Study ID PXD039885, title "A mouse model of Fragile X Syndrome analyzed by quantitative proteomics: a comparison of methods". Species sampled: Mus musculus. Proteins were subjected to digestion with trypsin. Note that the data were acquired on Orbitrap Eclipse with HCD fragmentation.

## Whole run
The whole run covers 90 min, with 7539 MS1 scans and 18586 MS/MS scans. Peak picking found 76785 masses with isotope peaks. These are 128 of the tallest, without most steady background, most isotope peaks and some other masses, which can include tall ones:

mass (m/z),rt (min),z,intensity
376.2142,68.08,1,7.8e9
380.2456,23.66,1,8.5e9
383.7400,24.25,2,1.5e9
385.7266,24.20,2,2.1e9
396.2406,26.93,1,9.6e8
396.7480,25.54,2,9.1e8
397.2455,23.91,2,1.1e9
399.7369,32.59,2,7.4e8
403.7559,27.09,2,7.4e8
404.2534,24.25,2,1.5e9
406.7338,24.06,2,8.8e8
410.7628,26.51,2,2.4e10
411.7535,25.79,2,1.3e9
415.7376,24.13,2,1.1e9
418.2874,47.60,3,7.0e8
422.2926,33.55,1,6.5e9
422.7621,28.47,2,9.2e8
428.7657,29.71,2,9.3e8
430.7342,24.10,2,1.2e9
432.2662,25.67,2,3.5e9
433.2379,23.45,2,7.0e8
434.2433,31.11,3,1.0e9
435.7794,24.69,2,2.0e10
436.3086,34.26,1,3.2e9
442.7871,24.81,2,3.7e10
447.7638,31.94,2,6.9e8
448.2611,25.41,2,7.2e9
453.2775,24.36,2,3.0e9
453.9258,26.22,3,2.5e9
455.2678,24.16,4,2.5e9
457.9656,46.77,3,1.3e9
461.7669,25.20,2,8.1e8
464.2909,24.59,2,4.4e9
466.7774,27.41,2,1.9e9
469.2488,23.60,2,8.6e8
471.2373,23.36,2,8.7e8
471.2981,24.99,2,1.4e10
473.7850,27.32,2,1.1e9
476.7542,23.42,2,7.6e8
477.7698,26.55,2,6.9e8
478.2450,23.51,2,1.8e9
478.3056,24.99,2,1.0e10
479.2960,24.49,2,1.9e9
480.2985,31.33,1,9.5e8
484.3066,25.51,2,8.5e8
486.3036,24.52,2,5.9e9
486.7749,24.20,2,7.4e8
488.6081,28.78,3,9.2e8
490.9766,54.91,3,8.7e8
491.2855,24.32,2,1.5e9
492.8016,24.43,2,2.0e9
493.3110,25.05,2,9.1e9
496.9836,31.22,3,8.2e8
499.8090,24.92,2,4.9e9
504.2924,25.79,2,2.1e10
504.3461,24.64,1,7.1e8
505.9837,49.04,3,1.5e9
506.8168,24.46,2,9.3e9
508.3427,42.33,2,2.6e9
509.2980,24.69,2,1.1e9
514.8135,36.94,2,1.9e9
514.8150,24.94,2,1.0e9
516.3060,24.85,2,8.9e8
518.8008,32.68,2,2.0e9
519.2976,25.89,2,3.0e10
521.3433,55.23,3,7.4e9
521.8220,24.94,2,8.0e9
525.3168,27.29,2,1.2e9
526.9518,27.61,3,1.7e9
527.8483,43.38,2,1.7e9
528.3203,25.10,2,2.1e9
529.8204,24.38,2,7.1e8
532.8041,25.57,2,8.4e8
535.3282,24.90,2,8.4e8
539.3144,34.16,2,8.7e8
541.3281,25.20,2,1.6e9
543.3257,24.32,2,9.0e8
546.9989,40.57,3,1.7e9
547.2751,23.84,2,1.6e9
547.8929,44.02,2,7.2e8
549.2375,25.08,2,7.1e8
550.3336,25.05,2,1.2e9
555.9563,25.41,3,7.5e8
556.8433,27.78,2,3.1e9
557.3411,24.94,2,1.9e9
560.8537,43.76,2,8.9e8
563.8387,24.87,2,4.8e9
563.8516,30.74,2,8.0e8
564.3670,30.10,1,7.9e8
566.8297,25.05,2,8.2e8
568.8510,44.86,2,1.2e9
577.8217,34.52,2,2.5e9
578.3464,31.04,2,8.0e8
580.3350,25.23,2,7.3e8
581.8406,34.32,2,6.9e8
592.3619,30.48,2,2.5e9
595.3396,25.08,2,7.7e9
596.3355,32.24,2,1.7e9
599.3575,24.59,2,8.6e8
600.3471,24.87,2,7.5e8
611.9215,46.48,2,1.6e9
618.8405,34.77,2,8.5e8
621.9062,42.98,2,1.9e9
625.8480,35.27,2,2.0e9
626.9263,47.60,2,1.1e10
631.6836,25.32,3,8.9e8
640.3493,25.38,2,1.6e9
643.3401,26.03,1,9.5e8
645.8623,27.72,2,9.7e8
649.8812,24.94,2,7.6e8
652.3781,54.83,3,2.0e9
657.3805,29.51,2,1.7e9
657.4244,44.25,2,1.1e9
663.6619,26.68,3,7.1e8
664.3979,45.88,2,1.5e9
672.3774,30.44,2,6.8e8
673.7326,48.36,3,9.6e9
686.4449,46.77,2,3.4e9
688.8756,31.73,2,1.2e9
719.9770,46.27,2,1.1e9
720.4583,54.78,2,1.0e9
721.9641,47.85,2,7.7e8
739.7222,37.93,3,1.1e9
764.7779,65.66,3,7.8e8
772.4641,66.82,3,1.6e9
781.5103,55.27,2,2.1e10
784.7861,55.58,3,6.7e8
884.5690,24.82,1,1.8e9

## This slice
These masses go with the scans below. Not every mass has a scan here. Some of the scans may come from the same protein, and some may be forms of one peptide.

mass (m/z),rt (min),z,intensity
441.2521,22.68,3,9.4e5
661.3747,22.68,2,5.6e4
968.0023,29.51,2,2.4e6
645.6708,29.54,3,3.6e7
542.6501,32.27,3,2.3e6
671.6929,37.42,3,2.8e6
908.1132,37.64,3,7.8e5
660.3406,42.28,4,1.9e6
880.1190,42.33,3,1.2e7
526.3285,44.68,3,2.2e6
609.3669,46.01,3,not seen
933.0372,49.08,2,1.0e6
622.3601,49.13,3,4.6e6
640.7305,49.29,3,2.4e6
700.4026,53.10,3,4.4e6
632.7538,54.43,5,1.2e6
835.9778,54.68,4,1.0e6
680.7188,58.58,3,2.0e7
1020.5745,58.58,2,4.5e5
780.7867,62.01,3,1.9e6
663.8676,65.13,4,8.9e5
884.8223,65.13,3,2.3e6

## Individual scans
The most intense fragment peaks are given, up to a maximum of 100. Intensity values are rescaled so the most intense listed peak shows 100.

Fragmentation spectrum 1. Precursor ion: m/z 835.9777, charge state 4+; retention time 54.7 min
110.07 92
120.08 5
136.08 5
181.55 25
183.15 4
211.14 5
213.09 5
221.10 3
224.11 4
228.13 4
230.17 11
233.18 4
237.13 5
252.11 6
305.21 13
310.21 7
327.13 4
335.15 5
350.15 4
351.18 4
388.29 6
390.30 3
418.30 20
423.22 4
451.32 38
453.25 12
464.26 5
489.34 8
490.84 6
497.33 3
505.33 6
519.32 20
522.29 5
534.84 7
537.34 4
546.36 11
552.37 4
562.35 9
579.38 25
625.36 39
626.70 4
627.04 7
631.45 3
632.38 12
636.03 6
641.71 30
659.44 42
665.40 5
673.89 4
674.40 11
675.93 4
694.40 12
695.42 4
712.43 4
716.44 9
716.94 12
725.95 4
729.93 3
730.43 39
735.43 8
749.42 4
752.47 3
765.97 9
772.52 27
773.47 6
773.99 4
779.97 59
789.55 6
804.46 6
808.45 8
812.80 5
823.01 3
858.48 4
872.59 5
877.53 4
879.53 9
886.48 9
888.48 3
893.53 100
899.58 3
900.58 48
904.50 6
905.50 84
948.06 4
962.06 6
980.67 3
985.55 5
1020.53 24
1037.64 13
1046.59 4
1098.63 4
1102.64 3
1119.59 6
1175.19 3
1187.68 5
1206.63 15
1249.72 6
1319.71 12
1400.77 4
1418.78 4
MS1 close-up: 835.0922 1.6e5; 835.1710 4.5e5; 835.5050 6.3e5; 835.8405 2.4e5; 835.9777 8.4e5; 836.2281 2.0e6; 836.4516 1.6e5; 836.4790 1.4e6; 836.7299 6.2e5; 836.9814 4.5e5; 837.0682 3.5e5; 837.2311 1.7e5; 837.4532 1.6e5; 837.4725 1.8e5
ID: [TMTpro]-LAGLLQHPDPIVINHVISVDPNDQK[TMTpro], 0.99
Fragment assignments: 110.07 -> immonium H, 183.15 -> internal PI-CO, 211.14 -> internal PI, 213.09 -> internal PD, 224.11 -> internal NH-CO, 228.13 -> internal IN, 237.13 -> internal HV, 252.11 -> internal NH, 305.21 -> tag ion, 310.21 -> internal PIV, 327.13 -> internal DPN, 350.15 -> internal HPD, 351.18 -> internal NHV, 390.30 -> a1, 418.30 -> b1, 423.22 -> internal PDPI, 451.32 -> y1, 453.25 -> y5++, 464.26 -> internal VINH, 489.34 -> b2, 519.32 -> b7++, 522.29 -> internal PDPIV, 537.34 -> internal PIVIN, 546.36 -> b3, 562.35 -> y2-NH3, 579.38 -> y2, 625.36 -> b9++, 631.45 -> a4, 641.71 -> b15+++, 659.44 -> b4, 673.89 -> b10++, 674.40 -> internal PIVINH, 694.40 -> y3, 712.43 -> b17+++, 730.43 -> b11++, 772.52 -> b5, 779.97 -> b12++, 808.45 -> y4, 812.80 -> b20+++, 872.59 -> a6, 888.48 -> y5-NH3, 893.53 -> b14++, 900.58 -> b6, 905.50 -> y5, 962.06 -> b15++, 1020.53 -> y6, 1037.64 -> b7, 1046.59 -> y16++, 1102.64 -> b18-H2O++, 1119.59 -> y7, 1206.63 -> y8, 1249.72 -> b9, 1319.71 -> y9, 1400.77 -> y10-H2O, 1418.78 -> y10

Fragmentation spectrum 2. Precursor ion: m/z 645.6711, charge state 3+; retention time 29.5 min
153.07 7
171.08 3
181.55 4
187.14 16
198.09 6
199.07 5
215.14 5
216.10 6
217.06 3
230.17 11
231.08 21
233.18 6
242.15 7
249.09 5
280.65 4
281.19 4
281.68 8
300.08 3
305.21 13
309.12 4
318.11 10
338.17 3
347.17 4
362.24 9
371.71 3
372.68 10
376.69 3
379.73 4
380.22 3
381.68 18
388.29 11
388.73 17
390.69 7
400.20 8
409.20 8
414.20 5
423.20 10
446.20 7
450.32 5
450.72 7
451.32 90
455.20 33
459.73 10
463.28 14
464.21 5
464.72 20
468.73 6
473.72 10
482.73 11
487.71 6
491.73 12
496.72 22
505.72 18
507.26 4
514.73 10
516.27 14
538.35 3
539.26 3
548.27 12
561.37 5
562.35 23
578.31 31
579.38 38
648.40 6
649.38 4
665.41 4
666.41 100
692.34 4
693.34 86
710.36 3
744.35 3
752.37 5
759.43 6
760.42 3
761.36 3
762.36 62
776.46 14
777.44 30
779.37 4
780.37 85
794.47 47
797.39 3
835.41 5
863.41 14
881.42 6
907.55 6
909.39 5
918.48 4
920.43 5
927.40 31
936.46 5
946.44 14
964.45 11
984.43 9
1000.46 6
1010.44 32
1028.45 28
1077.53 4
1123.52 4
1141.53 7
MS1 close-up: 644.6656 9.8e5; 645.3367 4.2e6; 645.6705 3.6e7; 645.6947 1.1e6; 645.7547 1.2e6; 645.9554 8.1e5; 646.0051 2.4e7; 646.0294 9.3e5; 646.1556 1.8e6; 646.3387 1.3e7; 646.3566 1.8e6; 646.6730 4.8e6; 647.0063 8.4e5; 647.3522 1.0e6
ID: [TMTpro]-GTDDSM[Oxidation]TLQSQK[TMTpro], 0.99
Fragment assignments: 187.14 -> internal TL-CO, 198.09 -> internal QS-H2O, 215.14 -> internal TL, 216.10 -> internal QS, 231.08 -> internal M[Oxidation]T-H2O, 242.15 -> internal LQ, 249.09 -> internal M[Oxidation]T, 281.68 -> y2-NH3++, 305.21 -> tag ion, 362.24 -> b1, 388.73 -> y4-H2O++, 451.32 -> y1, 463.28 -> b2, 561.37 -> y2-H2O, 562.35 -> y2-NH3, 578.31 -> b3, 579.38 -> y2, 648.40 -> y3-H2O, 649.38 -> y3-NH3, 666.41 -> y3, 693.34 -> b4, 752.37 -> a5, 762.36 -> b5-H2O, 776.46 -> y4-H2O, 777.44 -> y4-NH3, 780.37 -> b5, 794.47 -> y4, 863.41 -> b6-CH4SO, 907.55 -> y5, 909.39 -> b6-H2O, 927.40 -> b6, 964.45 -> b7-CH4SO, 1000.46 -> a7, 1010.44 -> b7-H2O, 1028.45 -> b7, 1077.53 -> b8-CH4SO, 1123.52 -> b8-H2O, 1141.53 -> b8

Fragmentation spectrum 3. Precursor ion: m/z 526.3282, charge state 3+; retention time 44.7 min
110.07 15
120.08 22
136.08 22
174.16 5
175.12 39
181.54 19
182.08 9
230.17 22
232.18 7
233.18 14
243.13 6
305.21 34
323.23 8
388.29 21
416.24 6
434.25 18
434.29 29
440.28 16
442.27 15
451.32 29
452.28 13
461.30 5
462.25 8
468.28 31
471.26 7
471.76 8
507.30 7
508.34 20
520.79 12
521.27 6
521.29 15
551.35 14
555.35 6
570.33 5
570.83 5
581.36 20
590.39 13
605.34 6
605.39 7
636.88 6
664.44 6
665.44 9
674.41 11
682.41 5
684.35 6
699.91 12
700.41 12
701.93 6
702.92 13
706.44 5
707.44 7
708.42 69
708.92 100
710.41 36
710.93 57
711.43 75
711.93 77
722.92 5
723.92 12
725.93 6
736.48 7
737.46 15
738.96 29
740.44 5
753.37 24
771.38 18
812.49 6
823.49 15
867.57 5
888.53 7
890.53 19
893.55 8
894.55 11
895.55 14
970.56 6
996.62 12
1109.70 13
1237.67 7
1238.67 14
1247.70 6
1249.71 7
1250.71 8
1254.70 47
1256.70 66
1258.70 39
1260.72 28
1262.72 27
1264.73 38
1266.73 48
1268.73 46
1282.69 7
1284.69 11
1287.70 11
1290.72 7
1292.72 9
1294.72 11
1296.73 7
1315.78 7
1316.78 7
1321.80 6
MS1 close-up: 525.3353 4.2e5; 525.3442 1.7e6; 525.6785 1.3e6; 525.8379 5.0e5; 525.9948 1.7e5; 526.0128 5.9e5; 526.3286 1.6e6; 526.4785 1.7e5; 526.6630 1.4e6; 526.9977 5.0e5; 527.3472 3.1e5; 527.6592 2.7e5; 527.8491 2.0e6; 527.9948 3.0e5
ID: [TMTpro]-YLEFLK[TMTpro]R, 0.95
Fragment assignments: 120.08 -> immonium F, 136.08 -> immonium Y, 175.12 -> y1, 305.21 -> tag ion, 434.29 -> y4++, 440.28 -> a1, 468.28 -> b1, 555.35 -> y6++, 581.36 -> b2, 590.39 -> y2-NH3, 682.41 -> a3, 710.41 -> b3, 867.57 -> y4, 970.56 -> b5, 996.62 -> y5, 1109.70 -> y6

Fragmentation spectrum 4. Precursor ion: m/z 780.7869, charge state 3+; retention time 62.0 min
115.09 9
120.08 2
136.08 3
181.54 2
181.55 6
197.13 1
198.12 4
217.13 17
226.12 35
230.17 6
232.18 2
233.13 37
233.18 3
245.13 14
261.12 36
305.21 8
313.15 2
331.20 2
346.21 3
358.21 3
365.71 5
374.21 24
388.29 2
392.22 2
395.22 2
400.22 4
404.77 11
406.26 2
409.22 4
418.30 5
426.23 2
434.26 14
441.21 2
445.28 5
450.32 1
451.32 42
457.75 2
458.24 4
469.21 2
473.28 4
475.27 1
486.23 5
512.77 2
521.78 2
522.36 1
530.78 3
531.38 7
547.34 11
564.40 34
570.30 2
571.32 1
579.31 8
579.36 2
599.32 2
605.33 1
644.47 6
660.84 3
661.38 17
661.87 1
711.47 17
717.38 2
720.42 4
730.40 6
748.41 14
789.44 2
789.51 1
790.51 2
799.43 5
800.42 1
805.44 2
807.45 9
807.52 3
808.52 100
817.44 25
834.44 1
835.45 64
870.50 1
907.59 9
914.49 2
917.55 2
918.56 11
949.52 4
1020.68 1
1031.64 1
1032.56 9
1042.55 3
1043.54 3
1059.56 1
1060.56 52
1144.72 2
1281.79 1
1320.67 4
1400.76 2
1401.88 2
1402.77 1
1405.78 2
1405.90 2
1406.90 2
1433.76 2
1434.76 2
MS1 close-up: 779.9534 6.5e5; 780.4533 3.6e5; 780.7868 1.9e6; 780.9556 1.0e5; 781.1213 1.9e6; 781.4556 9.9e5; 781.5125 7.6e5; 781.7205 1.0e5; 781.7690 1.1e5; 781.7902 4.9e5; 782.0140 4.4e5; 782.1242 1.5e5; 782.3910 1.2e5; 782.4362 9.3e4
ID: [TMTpro]-ELNSSPQPYLVPFLK[TMTpro], 0.99
Fragment assignments: 120.08 -> immonium F, 136.08 -> immonium Y, 197.13 -> internal VP, 198.12 -> internal PQ-CO, 217.13 -> internal PF-CO, 226.12 -> internal PQ, 233.13 -> internal PY-CO, 245.13 -> internal PF, 261.12 -> internal PY, 305.21 -> tag ion, 313.15 -> internal SPQ, 358.21 -> internal PFL, 374.21 -> internal PYL, 404.77 -> y4++, 406.26 -> a1, 434.26 -> b1, 451.32 -> y1, 473.28 -> internal PYLV, 486.23 -> internal PQPY, 547.34 -> b2, 564.40 -> y2, 599.32 -> internal PQPYL, 661.38 -> b3, 711.47 -> y3, 720.42 -> a4, 730.40 -> b4-H2O, 748.41 -> b4, 790.51 -> y4-H2O, 807.45 -> a5, 808.52 -> y4, 817.44 -> b5-H2O, 835.45 -> b5, 907.59 -> y5, 914.49 -> b6-H2O, 1020.68 -> y6, 1032.56 -> a7, 1042.55 -> b7-H2O, 1043.54 -> b7-NH3, 1060.56 -> b7, 1320.67 -> b9, 1433.76 -> b10, 1434.76 -> b10 iso1

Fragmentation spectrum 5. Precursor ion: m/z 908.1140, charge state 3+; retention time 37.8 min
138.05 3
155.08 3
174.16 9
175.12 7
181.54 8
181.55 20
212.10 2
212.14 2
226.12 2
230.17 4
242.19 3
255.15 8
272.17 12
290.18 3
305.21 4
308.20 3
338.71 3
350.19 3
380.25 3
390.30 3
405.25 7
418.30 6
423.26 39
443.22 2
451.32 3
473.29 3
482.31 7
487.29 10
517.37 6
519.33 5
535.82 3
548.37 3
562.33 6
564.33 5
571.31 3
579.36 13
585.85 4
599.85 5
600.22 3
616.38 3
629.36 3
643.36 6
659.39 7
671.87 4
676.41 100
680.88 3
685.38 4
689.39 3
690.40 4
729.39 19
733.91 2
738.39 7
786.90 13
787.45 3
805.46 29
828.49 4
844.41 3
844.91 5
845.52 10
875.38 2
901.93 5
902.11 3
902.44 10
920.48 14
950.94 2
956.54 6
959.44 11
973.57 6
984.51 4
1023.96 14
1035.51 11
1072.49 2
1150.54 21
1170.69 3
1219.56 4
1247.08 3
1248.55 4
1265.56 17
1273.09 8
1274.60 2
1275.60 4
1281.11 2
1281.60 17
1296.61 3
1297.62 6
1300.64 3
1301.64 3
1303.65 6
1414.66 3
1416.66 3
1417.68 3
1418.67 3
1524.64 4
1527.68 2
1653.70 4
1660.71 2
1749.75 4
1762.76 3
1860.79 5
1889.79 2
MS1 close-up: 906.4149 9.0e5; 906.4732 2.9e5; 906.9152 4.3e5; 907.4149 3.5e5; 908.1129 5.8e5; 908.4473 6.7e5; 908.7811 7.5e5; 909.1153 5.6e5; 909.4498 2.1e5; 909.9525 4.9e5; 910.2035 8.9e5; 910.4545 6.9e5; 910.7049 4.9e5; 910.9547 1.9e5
ID: [TMTpro]-IVRGDQPGASGDN[Deamidated]DDDEPPPLPR, 0.99
Fragment assignments: 155.08 -> internal PG, 175.12 -> y1, 226.12 -> internal QP, 255.15 -> y2-NH3, 272.17 -> y2, 290.18 -> y5++, 305.21 -> tag ion, 308.20 -> internal PPL, 338.71 -> y6++, 390.30 -> a1, 405.25 -> internal PPPL, 418.30 -> b1, 423.26 -> b5++, 482.31 -> y4, 487.29 -> b6++, 517.37 -> b2, 535.82 -> b7++, 562.33 -> y5-NH3, 564.33 -> b8++, 579.36 -> y5, 599.85 -> b9++, 643.36 -> b10++, 659.39 -> y6-NH3, 671.87 -> b11++, 676.41 -> y6, 729.39 -> b12++, 786.90 -> b13++, 787.45 -> y7-H2O, 805.46 -> y7, 828.49 -> b5-NH3, 844.41 -> b14++, 844.91 -> b14++ iso1, 845.52 -> b5, 875.38 -> y17++, 901.93 -> b15++, 902.11 -> precursor-H2O+++, 902.44 -> precursor-NH3+++, 920.48 -> y8, 950.94 -> b16-NH3++, 956.54 -> b6-NH3, 959.44 -> b16++, 973.57 -> b6, 1023.96 -> b17++, 1035.51 -> y9, 1072.49 -> b18++, 1150.54 -> y10, 1265.56 -> y11, 1274.60 -> b22++, 1524.64 -> y14, 1749.75 -> y17, 1860.79 -> y18-NH3

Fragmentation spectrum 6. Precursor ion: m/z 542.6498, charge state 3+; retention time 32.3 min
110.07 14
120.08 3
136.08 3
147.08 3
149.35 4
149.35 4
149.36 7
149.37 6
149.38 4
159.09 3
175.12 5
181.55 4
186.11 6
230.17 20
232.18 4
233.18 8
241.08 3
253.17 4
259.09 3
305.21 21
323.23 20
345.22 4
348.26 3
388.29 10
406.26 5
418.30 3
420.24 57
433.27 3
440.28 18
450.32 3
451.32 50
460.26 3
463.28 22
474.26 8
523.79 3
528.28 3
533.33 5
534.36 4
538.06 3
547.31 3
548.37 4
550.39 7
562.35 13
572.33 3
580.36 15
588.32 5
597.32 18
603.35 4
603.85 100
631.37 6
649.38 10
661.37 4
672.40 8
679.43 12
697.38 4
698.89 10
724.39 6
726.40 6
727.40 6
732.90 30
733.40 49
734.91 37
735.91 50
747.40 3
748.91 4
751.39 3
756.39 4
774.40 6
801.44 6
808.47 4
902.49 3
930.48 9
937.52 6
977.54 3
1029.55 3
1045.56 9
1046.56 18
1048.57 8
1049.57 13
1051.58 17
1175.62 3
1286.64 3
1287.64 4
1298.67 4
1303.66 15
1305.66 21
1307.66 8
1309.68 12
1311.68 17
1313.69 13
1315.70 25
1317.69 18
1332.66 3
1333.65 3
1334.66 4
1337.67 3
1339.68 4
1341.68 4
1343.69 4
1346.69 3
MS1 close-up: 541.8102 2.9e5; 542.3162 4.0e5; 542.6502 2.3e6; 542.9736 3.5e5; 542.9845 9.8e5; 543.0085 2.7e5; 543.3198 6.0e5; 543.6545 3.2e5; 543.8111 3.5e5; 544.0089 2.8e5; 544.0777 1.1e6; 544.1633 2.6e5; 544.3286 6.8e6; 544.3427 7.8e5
ID: [TMTpro]-DLREEVEK[TMTpro], 0.99
Fragment assignments: 305.21 -> tag ion, 345.22 -> b3++, 420.24 -> b1, 451.32 -> y1, 474.26 -> b5++, 523.79 -> b6++, 528.28 -> internal LREE, 533.33 -> b2, 547.31 -> y6++, 562.35 -> y2-H2O, 580.36 -> y2, 588.32 -> b7++, 603.85 -> y7++, 672.40 -> b3-NH3, 679.43 -> y3, 801.44 -> b4-NH3, 808.47 -> y4, 930.48 -> b5-NH3, 937.52 -> y5, 1029.55 -> b6-NH3, 1175.62 -> b7

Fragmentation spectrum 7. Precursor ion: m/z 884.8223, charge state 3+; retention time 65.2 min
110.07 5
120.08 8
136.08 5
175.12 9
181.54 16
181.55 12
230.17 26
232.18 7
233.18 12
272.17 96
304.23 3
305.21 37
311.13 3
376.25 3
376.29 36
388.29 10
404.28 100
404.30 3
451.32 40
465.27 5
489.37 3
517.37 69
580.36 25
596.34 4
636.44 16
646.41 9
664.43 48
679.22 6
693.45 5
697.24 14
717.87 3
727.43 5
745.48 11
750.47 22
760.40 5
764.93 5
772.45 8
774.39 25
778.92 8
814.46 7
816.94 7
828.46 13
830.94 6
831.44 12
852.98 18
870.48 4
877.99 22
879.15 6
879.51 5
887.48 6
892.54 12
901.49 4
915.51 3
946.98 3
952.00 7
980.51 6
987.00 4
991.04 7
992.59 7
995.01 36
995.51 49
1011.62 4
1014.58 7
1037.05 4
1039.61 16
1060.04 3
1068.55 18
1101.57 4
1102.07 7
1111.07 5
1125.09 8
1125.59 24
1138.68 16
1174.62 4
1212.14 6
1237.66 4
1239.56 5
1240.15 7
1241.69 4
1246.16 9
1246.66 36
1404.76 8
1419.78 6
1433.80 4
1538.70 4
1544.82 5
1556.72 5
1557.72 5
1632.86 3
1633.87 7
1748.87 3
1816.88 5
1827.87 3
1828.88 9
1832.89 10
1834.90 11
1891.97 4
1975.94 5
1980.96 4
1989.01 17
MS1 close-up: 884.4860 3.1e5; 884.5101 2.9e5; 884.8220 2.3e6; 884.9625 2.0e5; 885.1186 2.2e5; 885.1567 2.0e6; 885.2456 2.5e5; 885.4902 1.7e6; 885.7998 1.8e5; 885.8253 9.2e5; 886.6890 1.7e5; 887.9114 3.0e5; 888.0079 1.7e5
ID: [TMTpro]-VLFPGNSTQYNILEGLEK[TMTpro] with a sodium ion in place of a proton (+21.982 Da); the site is not settled, 0.90
Fragment assignments: 120.08 -> immonium F, 136.08 -> immonium Y, 305.21 -> tag ion, 376.29 -> a1, 404.28 -> b1, 451.32 -> y1, 489.37 -> a2, 517.37 -> b2, 580.36 -> y2, 636.44 -> a3, 664.43 -> b3, 693.45 -> y3, 750.47 -> y4, 879.15 -> precursor-NH3+++, 901.49 -> y5, 995.01 -> y15++, 995.51 -> y15++ iso1, 1014.58 -> y6, 1060.04 -> y16-NH3++, 1068.55 -> y16++, 1125.09 -> y17++, 1241.69 -> y8, 1404.76 -> y9, 1633.87 -> y11, 1891.97 -> y14, 1989.01 -> y15

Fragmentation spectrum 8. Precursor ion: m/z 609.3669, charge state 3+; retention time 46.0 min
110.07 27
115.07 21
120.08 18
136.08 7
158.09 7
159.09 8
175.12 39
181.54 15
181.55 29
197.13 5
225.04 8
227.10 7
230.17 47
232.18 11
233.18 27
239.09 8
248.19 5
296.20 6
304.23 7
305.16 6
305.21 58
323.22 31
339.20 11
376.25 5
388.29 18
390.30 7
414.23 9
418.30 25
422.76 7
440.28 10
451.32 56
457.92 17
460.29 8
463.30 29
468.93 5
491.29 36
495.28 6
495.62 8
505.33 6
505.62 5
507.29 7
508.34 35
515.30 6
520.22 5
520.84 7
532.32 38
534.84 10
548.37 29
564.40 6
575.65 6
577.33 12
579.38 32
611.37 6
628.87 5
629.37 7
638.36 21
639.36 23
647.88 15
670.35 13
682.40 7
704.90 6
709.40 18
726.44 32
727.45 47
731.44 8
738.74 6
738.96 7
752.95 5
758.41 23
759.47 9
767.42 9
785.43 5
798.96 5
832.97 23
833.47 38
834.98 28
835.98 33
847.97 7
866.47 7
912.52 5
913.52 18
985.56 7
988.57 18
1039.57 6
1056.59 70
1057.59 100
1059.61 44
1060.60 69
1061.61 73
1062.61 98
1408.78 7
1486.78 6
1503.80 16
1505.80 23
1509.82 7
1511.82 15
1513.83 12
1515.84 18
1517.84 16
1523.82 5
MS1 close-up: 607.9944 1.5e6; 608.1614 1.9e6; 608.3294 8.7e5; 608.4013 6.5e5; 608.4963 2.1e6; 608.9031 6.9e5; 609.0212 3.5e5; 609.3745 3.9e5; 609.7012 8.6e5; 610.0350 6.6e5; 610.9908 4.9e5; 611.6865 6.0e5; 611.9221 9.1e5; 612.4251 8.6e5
ID: [TMTpro]-LSMK[TMTpro]PEPLFR, 0.75
Fragment assignments: 120.08 -> immonium F, 158.09 -> y1-NH3, 175.12 -> y1, 305.16 -> y2-NH3, 305.21 -> tag ion, 390.30 -> a1, 418.30 -> b1, 505.33 -> b2, 515.30 -> y4-NH3, 532.32 -> y4, 534.84 -> b4++, 647.88 -> b6++, 704.90 -> y9++, 752.95 -> b8++, 758.41 -> y6, 1408.78 -> y9

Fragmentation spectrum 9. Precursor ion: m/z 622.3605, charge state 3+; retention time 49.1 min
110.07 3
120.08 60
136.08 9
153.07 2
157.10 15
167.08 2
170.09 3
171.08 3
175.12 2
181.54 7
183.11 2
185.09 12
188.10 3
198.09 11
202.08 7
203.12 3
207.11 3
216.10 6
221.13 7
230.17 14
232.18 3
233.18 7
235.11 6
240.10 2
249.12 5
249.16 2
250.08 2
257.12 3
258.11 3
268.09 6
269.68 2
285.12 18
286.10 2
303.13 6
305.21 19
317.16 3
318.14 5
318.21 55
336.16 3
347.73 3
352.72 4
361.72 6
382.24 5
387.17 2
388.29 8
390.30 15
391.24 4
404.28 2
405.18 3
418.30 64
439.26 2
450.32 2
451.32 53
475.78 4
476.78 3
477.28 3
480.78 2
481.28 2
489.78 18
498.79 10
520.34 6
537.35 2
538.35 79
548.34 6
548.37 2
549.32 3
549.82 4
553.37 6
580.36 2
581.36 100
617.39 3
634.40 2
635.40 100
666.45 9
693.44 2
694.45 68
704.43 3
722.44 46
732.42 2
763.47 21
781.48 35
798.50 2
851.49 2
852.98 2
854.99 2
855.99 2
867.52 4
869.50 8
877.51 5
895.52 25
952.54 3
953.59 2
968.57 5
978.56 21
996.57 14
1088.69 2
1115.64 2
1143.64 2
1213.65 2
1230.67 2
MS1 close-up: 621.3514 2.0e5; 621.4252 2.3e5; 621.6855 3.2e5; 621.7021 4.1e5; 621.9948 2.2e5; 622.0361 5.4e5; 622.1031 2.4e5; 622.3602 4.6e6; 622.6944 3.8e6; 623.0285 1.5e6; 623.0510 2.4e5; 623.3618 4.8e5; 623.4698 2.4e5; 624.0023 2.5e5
ID: [TMTpro]-IYISNTFSPSK[TMTpro], 0.99
Fragment assignments: 120.08 -> immonium F, 136.08 -> immonium Y, 157.10 -> internal SP-CO, 167.08 -> internal SP-H2O, 185.09 -> internal SP, 188.10 -> internal NT-CO, 198.09 -> internal NT-H2O, 202.08 -> internal SN, 207.11 -> internal FS-CO, 216.10 -> internal NT, 221.13 -> internal TF-CO, 235.11 -> internal FS, 249.12 -> internal TF, 269.68 -> y2++, 285.12 -> internal SNT-H2O, 303.13 -> internal SNT, 305.21 -> tag ion, 318.14 -> internal TFS-H2O, 318.21 -> y3++, 336.16 -> internal TFS, 352.72 -> y4-H2O++, 361.72 -> y4++, 390.30 -> a1, 418.30 -> b1, 451.32 -> y1, 476.78 -> y6-H2O++, 477.28 -> y6-H2O++ iso1, 520.34 -> y2-H2O, 538.35 -> y2, 553.37 -> a2, 581.36 -> b2, 617.39 -> y3-H2O, 635.40 -> y3, 666.45 -> a3, 694.45 -> b3, 704.43 -> y4-H2O, 722.44 -> y4, 763.47 -> b4-H2O, 781.48 -> b4, 851.49 -> y5-H2O, 867.52 -> a5, 869.50 -> y5, 877.51 -> b5-H2O, 895.52 -> b5, 952.54 -> y6-H2O, 968.57 -> a6, 978.56 -> b6-H2O, 996.57 -> b6, 1115.64 -> a7, 1143.64 -> b7, 1230.67 -> b8

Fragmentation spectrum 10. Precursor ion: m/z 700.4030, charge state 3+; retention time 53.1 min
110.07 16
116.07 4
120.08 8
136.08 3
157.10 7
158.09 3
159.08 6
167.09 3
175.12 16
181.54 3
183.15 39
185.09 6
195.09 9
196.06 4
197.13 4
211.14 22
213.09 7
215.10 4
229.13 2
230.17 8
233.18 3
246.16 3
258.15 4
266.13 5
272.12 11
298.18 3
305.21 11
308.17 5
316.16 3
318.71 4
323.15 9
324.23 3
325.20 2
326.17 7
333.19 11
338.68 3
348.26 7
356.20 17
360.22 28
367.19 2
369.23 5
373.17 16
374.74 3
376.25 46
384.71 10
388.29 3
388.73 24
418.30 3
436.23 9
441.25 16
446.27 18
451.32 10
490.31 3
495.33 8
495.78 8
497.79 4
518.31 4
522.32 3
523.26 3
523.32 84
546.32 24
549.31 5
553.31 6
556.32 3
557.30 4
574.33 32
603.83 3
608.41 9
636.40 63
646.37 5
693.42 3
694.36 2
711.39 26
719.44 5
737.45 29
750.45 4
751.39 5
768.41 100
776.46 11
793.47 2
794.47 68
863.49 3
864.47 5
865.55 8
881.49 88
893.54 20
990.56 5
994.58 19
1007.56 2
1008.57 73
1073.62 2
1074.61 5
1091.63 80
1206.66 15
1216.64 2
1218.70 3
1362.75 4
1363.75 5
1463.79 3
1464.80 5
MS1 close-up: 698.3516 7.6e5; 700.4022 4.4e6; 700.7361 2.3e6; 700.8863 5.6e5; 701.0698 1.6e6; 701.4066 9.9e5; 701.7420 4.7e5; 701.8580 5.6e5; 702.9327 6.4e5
ID: [TMTpro]-AFLTGVDPILGHQLSAR, 0.99
Fragment assignments: 110.07 -> immonium H, 120.08 -> immonium F, 157.10 -> internal GV, 158.09 -> y1-NH3, 159.08 -> internal TG, 167.09 -> internal GH-CO, 175.12 -> y1, 183.15 -> internal PI-CO, 185.09 -> internal DP-CO, 195.09 -> internal GH, 211.14 -> internal PI, 213.09 -> internal DP, 215.10 -> internal VD, 229.13 -> y2-NH3, 246.16 -> y2, 258.15 -> internal TGV, 266.13 -> internal HQ, 272.12 -> internal GVD, 305.21 -> tag ion, 308.17 -> internal LGH, 316.16 -> y3-NH3, 323.15 -> internal GHQ, 324.23 -> internal PIL, 326.17 -> internal DPI, 333.19 -> y3, 348.26 -> a1, 356.20 -> y6++, 373.17 -> internal TGVD, 376.25 -> b1, 384.71 -> y7++, 436.23 -> internal LGHQ, 441.25 -> y8++, 446.27 -> y4, 495.33 -> a2, 497.79 -> y9++, 518.31 -> internal PILGH, 523.32 -> b2, 546.32 -> y10++, 556.32 -> y5-H2O, 557.30 -> y5-NH3, 574.33 -> y5, 603.83 -> y11++, 608.41 -> a3, 636.40 -> b3, 646.37 -> internal PILGHQ, 694.36 -> y6-NH3, 711.39 -> y6, 719.44 -> b4-H2O, 737.45 -> b4, 751.39 -> y7-NH3, 768.41 -> y7, 776.46 -> b5-H2O, 794.47 -> b5, 863.49 -> y8-H2O, 864.47 -> y8-NH3, 865.55 -> a6, 881.49 -> y8, 893.54 -> b6, 990.56 -> b7-H2O, 994.58 -> y9, 1008.57 -> b7, 1073.62 -> y10-H2O, 1074.61 -> y10-NH3, 1091.63 -> y10, 1206.66 -> y11, 1218.70 -> b9, 1362.75 -> y13, 1363.75 -> y13 iso1, 1463.79 -> y14, 1464.80 -> y14 iso1

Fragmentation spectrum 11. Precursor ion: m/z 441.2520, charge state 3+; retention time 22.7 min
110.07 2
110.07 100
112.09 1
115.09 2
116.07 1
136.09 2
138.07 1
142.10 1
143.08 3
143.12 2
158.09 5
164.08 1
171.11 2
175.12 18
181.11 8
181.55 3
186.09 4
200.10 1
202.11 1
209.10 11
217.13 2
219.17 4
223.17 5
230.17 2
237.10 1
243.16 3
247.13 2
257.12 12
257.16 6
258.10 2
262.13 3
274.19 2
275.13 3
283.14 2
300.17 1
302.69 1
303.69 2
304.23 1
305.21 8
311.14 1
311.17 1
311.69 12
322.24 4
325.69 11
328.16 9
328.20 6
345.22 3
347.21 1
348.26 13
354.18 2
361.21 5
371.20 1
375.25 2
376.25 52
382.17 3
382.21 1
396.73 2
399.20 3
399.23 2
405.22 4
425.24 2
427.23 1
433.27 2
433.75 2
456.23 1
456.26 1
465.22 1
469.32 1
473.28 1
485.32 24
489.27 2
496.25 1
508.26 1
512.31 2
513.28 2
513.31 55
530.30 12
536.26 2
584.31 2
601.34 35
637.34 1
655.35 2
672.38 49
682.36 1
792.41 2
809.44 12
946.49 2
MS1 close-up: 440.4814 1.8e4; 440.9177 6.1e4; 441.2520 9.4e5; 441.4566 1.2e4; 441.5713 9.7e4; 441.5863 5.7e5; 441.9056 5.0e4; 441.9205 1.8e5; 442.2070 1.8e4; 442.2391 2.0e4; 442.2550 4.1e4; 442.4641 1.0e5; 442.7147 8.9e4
ID: [TMTpro]-AHHAAGQAVR, 0.99
Fragment assignments: 110.07 -> immonium H, 112.09 -> immonium R-NH3, 115.09 -> internal AA-CO, 143.08 -> internal AA, 143.12 -> internal AV-CO, 158.09 -> y1-NH3, 171.11 -> internal AV, 175.12 -> y1, 181.11 -> internal HA-CO, 186.09 -> internal GQ, 200.10 -> internal QA, 209.10 -> internal HA, 247.13 -> internal HH-CO, 257.12 -> internal AGQ, 257.16 -> b2++, 274.19 -> y2, 275.13 -> internal HH, 305.21 -> tag ion, 325.69 -> b3++, 328.16 -> internal AAGQ, 328.20 -> y3-NH3, 345.22 -> y3, 348.26 -> a1, 361.21 -> b4++, 376.25 -> b1, 396.73 -> b5++, 405.22 -> y8++, 425.24 -> b6++, 456.26 -> y4-NH3, 473.28 -> y4, 485.32 -> a2, 489.27 -> b7++, 513.28 -> y5-NH3, 513.31 -> b2, 530.30 -> y5, 584.31 -> y6-NH3, 601.34 -> y6, 655.35 -> y7-NH3, 672.38 -> y7, 792.41 -> y8-NH3, 809.44 -> y8, 946.49 -> y9

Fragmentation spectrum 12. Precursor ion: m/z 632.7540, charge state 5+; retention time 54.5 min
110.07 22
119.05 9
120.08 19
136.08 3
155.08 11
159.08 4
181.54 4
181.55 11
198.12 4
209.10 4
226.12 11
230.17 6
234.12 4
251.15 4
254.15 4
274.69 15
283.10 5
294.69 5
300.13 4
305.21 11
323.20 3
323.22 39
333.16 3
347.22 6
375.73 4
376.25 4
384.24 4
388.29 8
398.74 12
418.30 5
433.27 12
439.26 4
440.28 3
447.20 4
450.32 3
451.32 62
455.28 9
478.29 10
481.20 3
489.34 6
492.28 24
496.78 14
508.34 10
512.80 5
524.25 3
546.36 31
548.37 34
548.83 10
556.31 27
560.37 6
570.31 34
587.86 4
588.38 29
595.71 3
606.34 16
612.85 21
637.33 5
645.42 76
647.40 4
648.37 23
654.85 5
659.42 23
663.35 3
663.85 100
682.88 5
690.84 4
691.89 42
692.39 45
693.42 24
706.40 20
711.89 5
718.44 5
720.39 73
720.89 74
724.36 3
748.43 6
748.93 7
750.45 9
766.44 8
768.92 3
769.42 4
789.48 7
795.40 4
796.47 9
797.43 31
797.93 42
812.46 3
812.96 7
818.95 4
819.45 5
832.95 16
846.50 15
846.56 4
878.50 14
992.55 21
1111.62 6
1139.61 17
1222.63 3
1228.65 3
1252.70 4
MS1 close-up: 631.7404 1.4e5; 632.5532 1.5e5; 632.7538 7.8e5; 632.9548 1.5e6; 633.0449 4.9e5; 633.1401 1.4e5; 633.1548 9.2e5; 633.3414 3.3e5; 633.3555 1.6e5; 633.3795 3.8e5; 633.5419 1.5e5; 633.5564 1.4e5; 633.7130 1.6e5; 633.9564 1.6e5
ID: [TMTpro]-ALASAAGHLDDLPGALSALSDLHAHK[TMTpro], 0.99
Fragment assignments: 110.07 -> immonium H, 155.08 -> internal PG, 159.08 -> internal AS, 209.10 -> internal HA, 226.12 -> internal PGA, 251.15 -> internal HL, 294.69 -> y2++, 305.21 -> tag ion, 376.25 -> b1, 398.74 -> y4++, 451.32 -> y1, 455.28 -> y5++, 481.20 -> internal HLDD, 489.34 -> b2, 492.28 -> b8++, 512.80 -> y6++, 548.83 -> b9++, 556.31 -> y7++, 560.37 -> b3, 588.38 -> y2, 606.34 -> b10++, 612.85 -> y8++, 647.40 -> b4, 648.37 -> y9++, 654.85 -> b11-H2O++, 659.42 -> y3, 663.85 -> b11++, 682.88 -> y10-H2O++, 691.89 -> y10++, 692.39 -> y10++ iso1, 718.44 -> b5, 720.39 -> b12++, 720.89 -> b12++ iso1, 748.43 -> y11++, 748.93 -> y11++ iso1, 768.92 -> b13++, 769.42 -> b13++ iso1, 789.48 -> b6, 796.47 -> y4, 797.43 -> b14++, 797.93 -> b14++ iso1, 812.46 -> y13++, 832.95 -> b15++, 846.50 -> b7, 1111.62 -> y7

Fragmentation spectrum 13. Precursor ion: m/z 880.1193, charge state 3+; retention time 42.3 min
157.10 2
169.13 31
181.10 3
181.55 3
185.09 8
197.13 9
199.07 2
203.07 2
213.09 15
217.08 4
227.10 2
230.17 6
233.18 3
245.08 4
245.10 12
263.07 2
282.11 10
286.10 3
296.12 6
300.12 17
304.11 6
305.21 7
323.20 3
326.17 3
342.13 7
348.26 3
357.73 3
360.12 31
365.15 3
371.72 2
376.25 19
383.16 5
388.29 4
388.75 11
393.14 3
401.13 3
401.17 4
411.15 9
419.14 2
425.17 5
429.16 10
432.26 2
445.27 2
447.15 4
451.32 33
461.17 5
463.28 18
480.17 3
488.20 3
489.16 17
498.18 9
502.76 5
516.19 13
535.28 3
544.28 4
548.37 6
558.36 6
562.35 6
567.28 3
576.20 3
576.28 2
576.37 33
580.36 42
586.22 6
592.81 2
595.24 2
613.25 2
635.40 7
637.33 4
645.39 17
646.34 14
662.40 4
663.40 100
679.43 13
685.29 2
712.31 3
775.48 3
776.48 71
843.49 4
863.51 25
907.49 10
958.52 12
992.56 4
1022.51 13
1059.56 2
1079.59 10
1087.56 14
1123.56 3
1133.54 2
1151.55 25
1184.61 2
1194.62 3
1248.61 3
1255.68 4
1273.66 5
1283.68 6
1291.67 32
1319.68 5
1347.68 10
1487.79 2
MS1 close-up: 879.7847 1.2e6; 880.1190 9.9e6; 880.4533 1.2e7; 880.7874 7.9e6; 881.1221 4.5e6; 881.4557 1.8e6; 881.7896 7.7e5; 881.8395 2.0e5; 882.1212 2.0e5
ID: [TMTpro]-ASLSPM[Oxidation]DEPVPDSESPVEK[TMTpro], 0.99
Fragment assignments: 157.10 -> internal SP-CO, 169.13 -> internal PV-CO, 185.09 -> internal SP, 197.13 -> internal PV, 199.07 -> internal SE-H2O, 203.07 -> internal DS, 213.09 -> internal PD, 217.08 -> internal SE, 227.10 -> internal EP, 245.08 -> internal DE, 245.10 -> internal PM[Oxidation], 263.07 -> internal M[Oxidation]D, 282.11 -> internal PDS-H2O, 286.10 -> internal SES-H2O, 300.12 -> internal PDS, 304.11 -> internal SES, 305.21 -> tag ion, 326.17 -> internal EPV, 342.13 -> internal DEP, 348.26 -> a1, 360.12 -> internal PM[Oxidation]D, 376.25 -> b1, 388.75 -> y4++, 401.17 -> internal SESP, 419.14 -> internal DSES, 429.16 -> internal PDSE, 432.26 -> y5++, 445.27 -> b2-H2O, 447.15 -> internal SPM[Oxidation]D, 451.32 -> y1, 463.28 -> b2, 489.16 -> internal PM[Oxidation]DE, 516.19 -> internal PDSES, 548.37 -> a3, 558.36 -> b3-H2O, 562.35 -> y2-H2O, 576.37 -> b3, 580.36 -> y2, 586.22 -> internal PM[Oxidation]DEP, 613.25 -> internal PDSESP, 635.40 -> a4, 637.33 -> y9-H2O++, 645.39 -> b4-H2O, 646.34 -> y9++, 663.40 -> b4, 679.43 -> y3, 685.29 -> internal PM[Oxidation]DEPV, 776.48 -> y4, 843.49 -> b6-CH4SO, 863.51 -> y5, 907.49 -> b6, 958.52 -> b7-CH4SO, 992.56 -> y6, 1022.51 -> b7, 1079.59 -> y7, 1087.56 -> b8-CH4SO, 1123.56 -> a8, 1133.54 -> b8-H2O, 1151.55 -> b8, 1184.61 -> b9-CH4SO, 1194.62 -> y8, 1248.61 -> b9, 1273.66 -> y9-H2O, 1283.68 -> b10-CH4SO, 1291.67 -> y9, 1319.68 -> precursor++, 1347.68 -> b10, 1487.79 -> y11

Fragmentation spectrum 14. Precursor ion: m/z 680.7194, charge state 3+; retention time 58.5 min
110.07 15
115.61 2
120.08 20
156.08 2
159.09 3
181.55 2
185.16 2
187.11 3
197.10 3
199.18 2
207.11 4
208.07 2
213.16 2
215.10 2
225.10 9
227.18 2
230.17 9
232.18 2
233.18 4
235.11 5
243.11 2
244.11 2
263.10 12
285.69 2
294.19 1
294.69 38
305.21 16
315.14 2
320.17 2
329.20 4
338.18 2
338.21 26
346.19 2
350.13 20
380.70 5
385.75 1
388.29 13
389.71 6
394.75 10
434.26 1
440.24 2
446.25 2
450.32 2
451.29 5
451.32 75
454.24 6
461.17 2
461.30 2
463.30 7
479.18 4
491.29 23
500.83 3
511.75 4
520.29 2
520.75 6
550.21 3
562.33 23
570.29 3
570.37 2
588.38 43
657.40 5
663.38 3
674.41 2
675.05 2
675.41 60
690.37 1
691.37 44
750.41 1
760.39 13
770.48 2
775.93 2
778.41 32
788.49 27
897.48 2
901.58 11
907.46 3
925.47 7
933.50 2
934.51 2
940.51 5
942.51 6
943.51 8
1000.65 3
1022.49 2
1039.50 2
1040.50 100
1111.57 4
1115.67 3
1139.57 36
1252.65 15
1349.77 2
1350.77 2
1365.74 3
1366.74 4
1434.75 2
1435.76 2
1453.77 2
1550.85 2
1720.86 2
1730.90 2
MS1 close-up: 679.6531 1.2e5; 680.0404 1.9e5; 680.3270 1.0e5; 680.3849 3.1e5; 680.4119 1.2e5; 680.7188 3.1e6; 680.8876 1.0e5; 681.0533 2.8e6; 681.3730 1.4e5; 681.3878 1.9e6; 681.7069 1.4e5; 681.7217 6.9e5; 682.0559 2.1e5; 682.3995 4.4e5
ID: [TMTpro]-WAESFDVLLSHK[TMTpro], 0.99
Fragment assignments: 110.07 -> immonium H, 120.08 -> immonium F, 159.09 -> immonium W, 185.16 -> internal VL-CO, 187.11 -> internal DV-CO, 197.10 -> internal SH-CO, 199.18 -> internal LL-CO, 207.11 -> internal SF-CO, 213.16 -> internal VL, 215.10 -> internal DV, 225.10 -> internal SH, 227.18 -> internal LL, 235.11 -> internal SF, 263.10 -> internal FD, 294.69 -> y2++, 305.21 -> tag ion, 320.17 -> internal LSH-H2O, 329.20 -> y3-H2O++, 338.18 -> internal LSH, 338.21 -> y3++, 350.13 -> internal SFD, 385.75 -> y4-H2O++, 394.75 -> y4++, 451.29 -> y5++, 451.32 -> y1, 463.30 -> a1, 479.18 -> internal ESFD, 491.29 -> b1, 500.83 -> y6++, 562.33 -> b2, 570.37 -> y2-H2O, 588.38 -> y2, 657.40 -> y3-H2O, 663.38 -> a3, 675.05 -> precursor-NH3+++, 675.41 -> y3, 691.37 -> b3, 750.41 -> a4, 760.39 -> b4-H2O, 770.48 -> y4-H2O, 778.41 -> b4, 788.49 -> y4, 897.48 -> a5, 901.58 -> y5, 907.46 -> b5-H2O, 925.47 -> b5, 1000.65 -> y6, 1022.49 -> b6-H2O, 1040.50 -> b6, 1111.57 -> a7, 1115.67 -> y7, 1139.57 -> b7, 1252.65 -> b8, 1349.77 -> y9, 1350.77 -> y9 iso1, 1365.74 -> b9, 1366.74 -> b9 iso1, 1434.75 -> b10-H2O, 1435.76 -> b10-H2O iso1

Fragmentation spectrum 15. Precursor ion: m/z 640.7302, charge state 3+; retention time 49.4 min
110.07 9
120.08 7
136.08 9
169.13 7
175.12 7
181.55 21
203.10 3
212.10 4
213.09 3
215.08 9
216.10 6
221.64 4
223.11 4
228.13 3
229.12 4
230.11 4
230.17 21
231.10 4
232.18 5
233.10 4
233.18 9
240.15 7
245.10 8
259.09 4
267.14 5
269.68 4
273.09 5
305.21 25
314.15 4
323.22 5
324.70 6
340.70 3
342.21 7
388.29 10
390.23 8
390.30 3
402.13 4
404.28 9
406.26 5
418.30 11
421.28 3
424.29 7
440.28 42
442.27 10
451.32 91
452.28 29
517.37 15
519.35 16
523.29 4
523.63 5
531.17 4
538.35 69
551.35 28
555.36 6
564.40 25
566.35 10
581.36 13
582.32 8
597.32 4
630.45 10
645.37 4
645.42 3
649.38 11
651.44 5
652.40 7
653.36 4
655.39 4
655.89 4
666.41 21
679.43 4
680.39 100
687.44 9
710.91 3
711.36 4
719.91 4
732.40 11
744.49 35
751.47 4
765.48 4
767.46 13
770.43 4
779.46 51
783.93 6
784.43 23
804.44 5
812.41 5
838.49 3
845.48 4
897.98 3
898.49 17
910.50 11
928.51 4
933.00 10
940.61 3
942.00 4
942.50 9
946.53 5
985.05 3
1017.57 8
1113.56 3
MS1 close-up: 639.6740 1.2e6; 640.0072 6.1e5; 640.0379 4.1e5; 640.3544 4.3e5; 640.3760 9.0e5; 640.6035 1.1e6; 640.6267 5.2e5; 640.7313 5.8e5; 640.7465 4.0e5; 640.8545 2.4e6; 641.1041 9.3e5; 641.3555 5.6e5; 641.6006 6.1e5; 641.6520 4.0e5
ID: [TMTpro]-VILNPVNTNLSK[TMTpro], 0.99
Fragment assignments: 269.68 -> y2++, 305.21 -> tag ion, 404.28 -> b1, 451.32 -> y1, 517.37 -> b2, 538.35 -> y2, 630.45 -> b3, 651.44 -> y3, 744.49 -> b4, 765.48 -> y4, 940.61 -> b6

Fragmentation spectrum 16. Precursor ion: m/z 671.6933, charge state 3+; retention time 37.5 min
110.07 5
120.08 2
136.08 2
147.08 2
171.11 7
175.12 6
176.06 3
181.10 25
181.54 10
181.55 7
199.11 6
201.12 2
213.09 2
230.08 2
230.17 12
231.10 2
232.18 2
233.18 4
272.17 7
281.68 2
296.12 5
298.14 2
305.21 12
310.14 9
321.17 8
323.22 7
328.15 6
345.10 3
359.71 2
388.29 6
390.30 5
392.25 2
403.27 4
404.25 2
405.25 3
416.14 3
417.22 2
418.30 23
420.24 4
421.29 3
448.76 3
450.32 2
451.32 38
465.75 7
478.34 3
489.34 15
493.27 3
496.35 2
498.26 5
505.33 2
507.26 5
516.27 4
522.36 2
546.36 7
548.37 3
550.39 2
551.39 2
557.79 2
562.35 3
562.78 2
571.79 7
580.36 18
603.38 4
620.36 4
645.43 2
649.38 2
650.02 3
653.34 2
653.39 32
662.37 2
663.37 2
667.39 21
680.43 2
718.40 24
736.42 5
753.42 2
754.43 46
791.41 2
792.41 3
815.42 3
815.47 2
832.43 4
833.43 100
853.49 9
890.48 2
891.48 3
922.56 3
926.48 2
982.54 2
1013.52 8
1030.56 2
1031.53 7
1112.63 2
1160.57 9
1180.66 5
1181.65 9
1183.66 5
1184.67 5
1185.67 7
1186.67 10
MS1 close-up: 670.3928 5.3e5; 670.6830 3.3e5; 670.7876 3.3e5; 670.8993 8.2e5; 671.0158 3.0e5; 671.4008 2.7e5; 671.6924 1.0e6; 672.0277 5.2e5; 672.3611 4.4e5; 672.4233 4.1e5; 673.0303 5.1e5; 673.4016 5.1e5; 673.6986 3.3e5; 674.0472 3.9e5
ID: [TMTpro]-IAGGDDPTEVSSEK[TMTpro], 0.99
Fragment assignments: 171.11 -> internal PT-CO, 181.10 -> internal PT-H2O, 199.11 -> internal PT, 213.09 -> internal DP, 230.08 -> internal GGD, 231.10 -> internal TE, 281.68 -> y2-H2O++, 305.21 -> tag ion, 310.14 -> internal PTE-H2O, 328.15 -> internal PTE, 345.10 -> internal GGDD, 390.30 -> a1, 418.30 -> b1, 451.32 -> y1, 489.34 -> b2, 546.36 -> b3, 562.35 -> y2-H2O, 580.36 -> y2, 603.38 -> b4, 649.38 -> y3-H2O, 667.39 -> y3, 718.40 -> b5, 736.42 -> y4-H2O, 754.43 -> y4, 815.42 -> b6-H2O, 833.43 -> b6, 853.49 -> y5, 982.54 -> y6, 1013.52 -> b8-H2O, 1031.53 -> b8, 1160.57 -> b9

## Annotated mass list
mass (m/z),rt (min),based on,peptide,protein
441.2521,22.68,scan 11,[TMTpro]-AHHAAGQAVR,Clasp2
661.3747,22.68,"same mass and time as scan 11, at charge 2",[TMTpro]-AHHAAGQAVR,Clasp2
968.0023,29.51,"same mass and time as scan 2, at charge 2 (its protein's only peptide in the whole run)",[TMTpro]-GTDDSM[Oxidation]TLQSQK[TMTpro],Sap18 (rests on one peptide)
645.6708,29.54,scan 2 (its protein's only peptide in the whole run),[TMTpro]-GTDDSM[Oxidation]TLQSQK[TMTpro],Sap18 (rests on one peptide)
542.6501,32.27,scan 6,[TMTpro]-DLREEVEK[TMTpro],Kif13b
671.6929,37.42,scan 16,[TMTpro]-IAGGDDPTEVSSEK[TMTpro],Kif13b
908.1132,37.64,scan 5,[TMTpro]-IVRGDQPGASGDN[Deamidated]DDDEPPPLPR,Pgrmc1
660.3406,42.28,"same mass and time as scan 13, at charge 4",[TMTpro]-ASLSPM[Oxidation]DEPVPDSESPVEK[TMTpro],Map1b
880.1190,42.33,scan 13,[TMTpro]-ASLSPM[Oxidation]DEPVPDSESPVEK[TMTpro],Map1b
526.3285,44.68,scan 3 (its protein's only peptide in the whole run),[TMTpro]-YLEFLK[TMTpro]R,Ttn (rests on one peptide)
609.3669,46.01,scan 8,[TMTpro]-LSMK[TMTpro]PEPLFR (uncertain),"Map1b, if the peptide is right"
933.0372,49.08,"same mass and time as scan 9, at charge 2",[TMTpro]-IYISNTFSPSK[TMTpro],Smarcd2
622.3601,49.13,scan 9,[TMTpro]-IYISNTFSPSK[TMTpro],Smarcd2
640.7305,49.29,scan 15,[TMTpro]-VILNPVNTNLSK[TMTpro],Kif13b
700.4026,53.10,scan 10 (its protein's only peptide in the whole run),[TMTpro]-AFLTGVDPILGHQLSAR,Ints5 (rests on one peptide)
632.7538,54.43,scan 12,[TMTpro]-ALASAAGHLDDLPGALSALSDLHAHK[TMTpro],Hbat1
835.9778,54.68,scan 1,[TMTpro]-LAGLLQHPDPIVINHVISVDPNDQK[TMTpro],Smarcd2
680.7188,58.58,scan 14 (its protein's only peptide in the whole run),[TMTpro]-WAESFDVLLSHK[TMTpro],Rgs8 (rests on one peptide)
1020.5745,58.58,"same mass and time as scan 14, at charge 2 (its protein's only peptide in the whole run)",[TMTpro]-WAESFDVLLSHK[TMTpro],Rgs8 (rests on one peptide)
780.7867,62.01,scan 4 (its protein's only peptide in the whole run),[TMTpro]-ELNSSPQPYLVPFLK[TMTpro],Taf4 (rests on one peptide)
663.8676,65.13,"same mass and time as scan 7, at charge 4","[TMTpro]-VLFPGNSTQYNILEGLEK[TMTpro] plus a sodium ion in place of a proton (+21.982 Da), site not determined",Map1b
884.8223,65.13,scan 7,[TMTpro]-VLFPGNSTQYNILEGLEK[TMTpro] + a sodium ion in place of a proton (+21.982 Da) (site open),Map1b

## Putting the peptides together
- Scans 1 and 9: 2 peptides of SWI/SNF-related matrix-associated actin-dependent regulator of chromatin subfamily D member 2 (Smarcd2, Q99JR8). These scans cover residues 196-206 and 377-401 of its 531 residues.
- Scans 6, 15 and 16: 3 peptides of Kinesin family member 13B (Kif13b, A0A286YCV9). These scans cover residues 35-46, 370-377 and 848-861 of its 1847 residues.
- Scans 7 and 13: 2 peptides of Microtubule-associated protein 1B (Map1b, P14873). These scans cover residues 487-504 and 1370-1388 of its 2464 residues. Scan 8 may belong here too.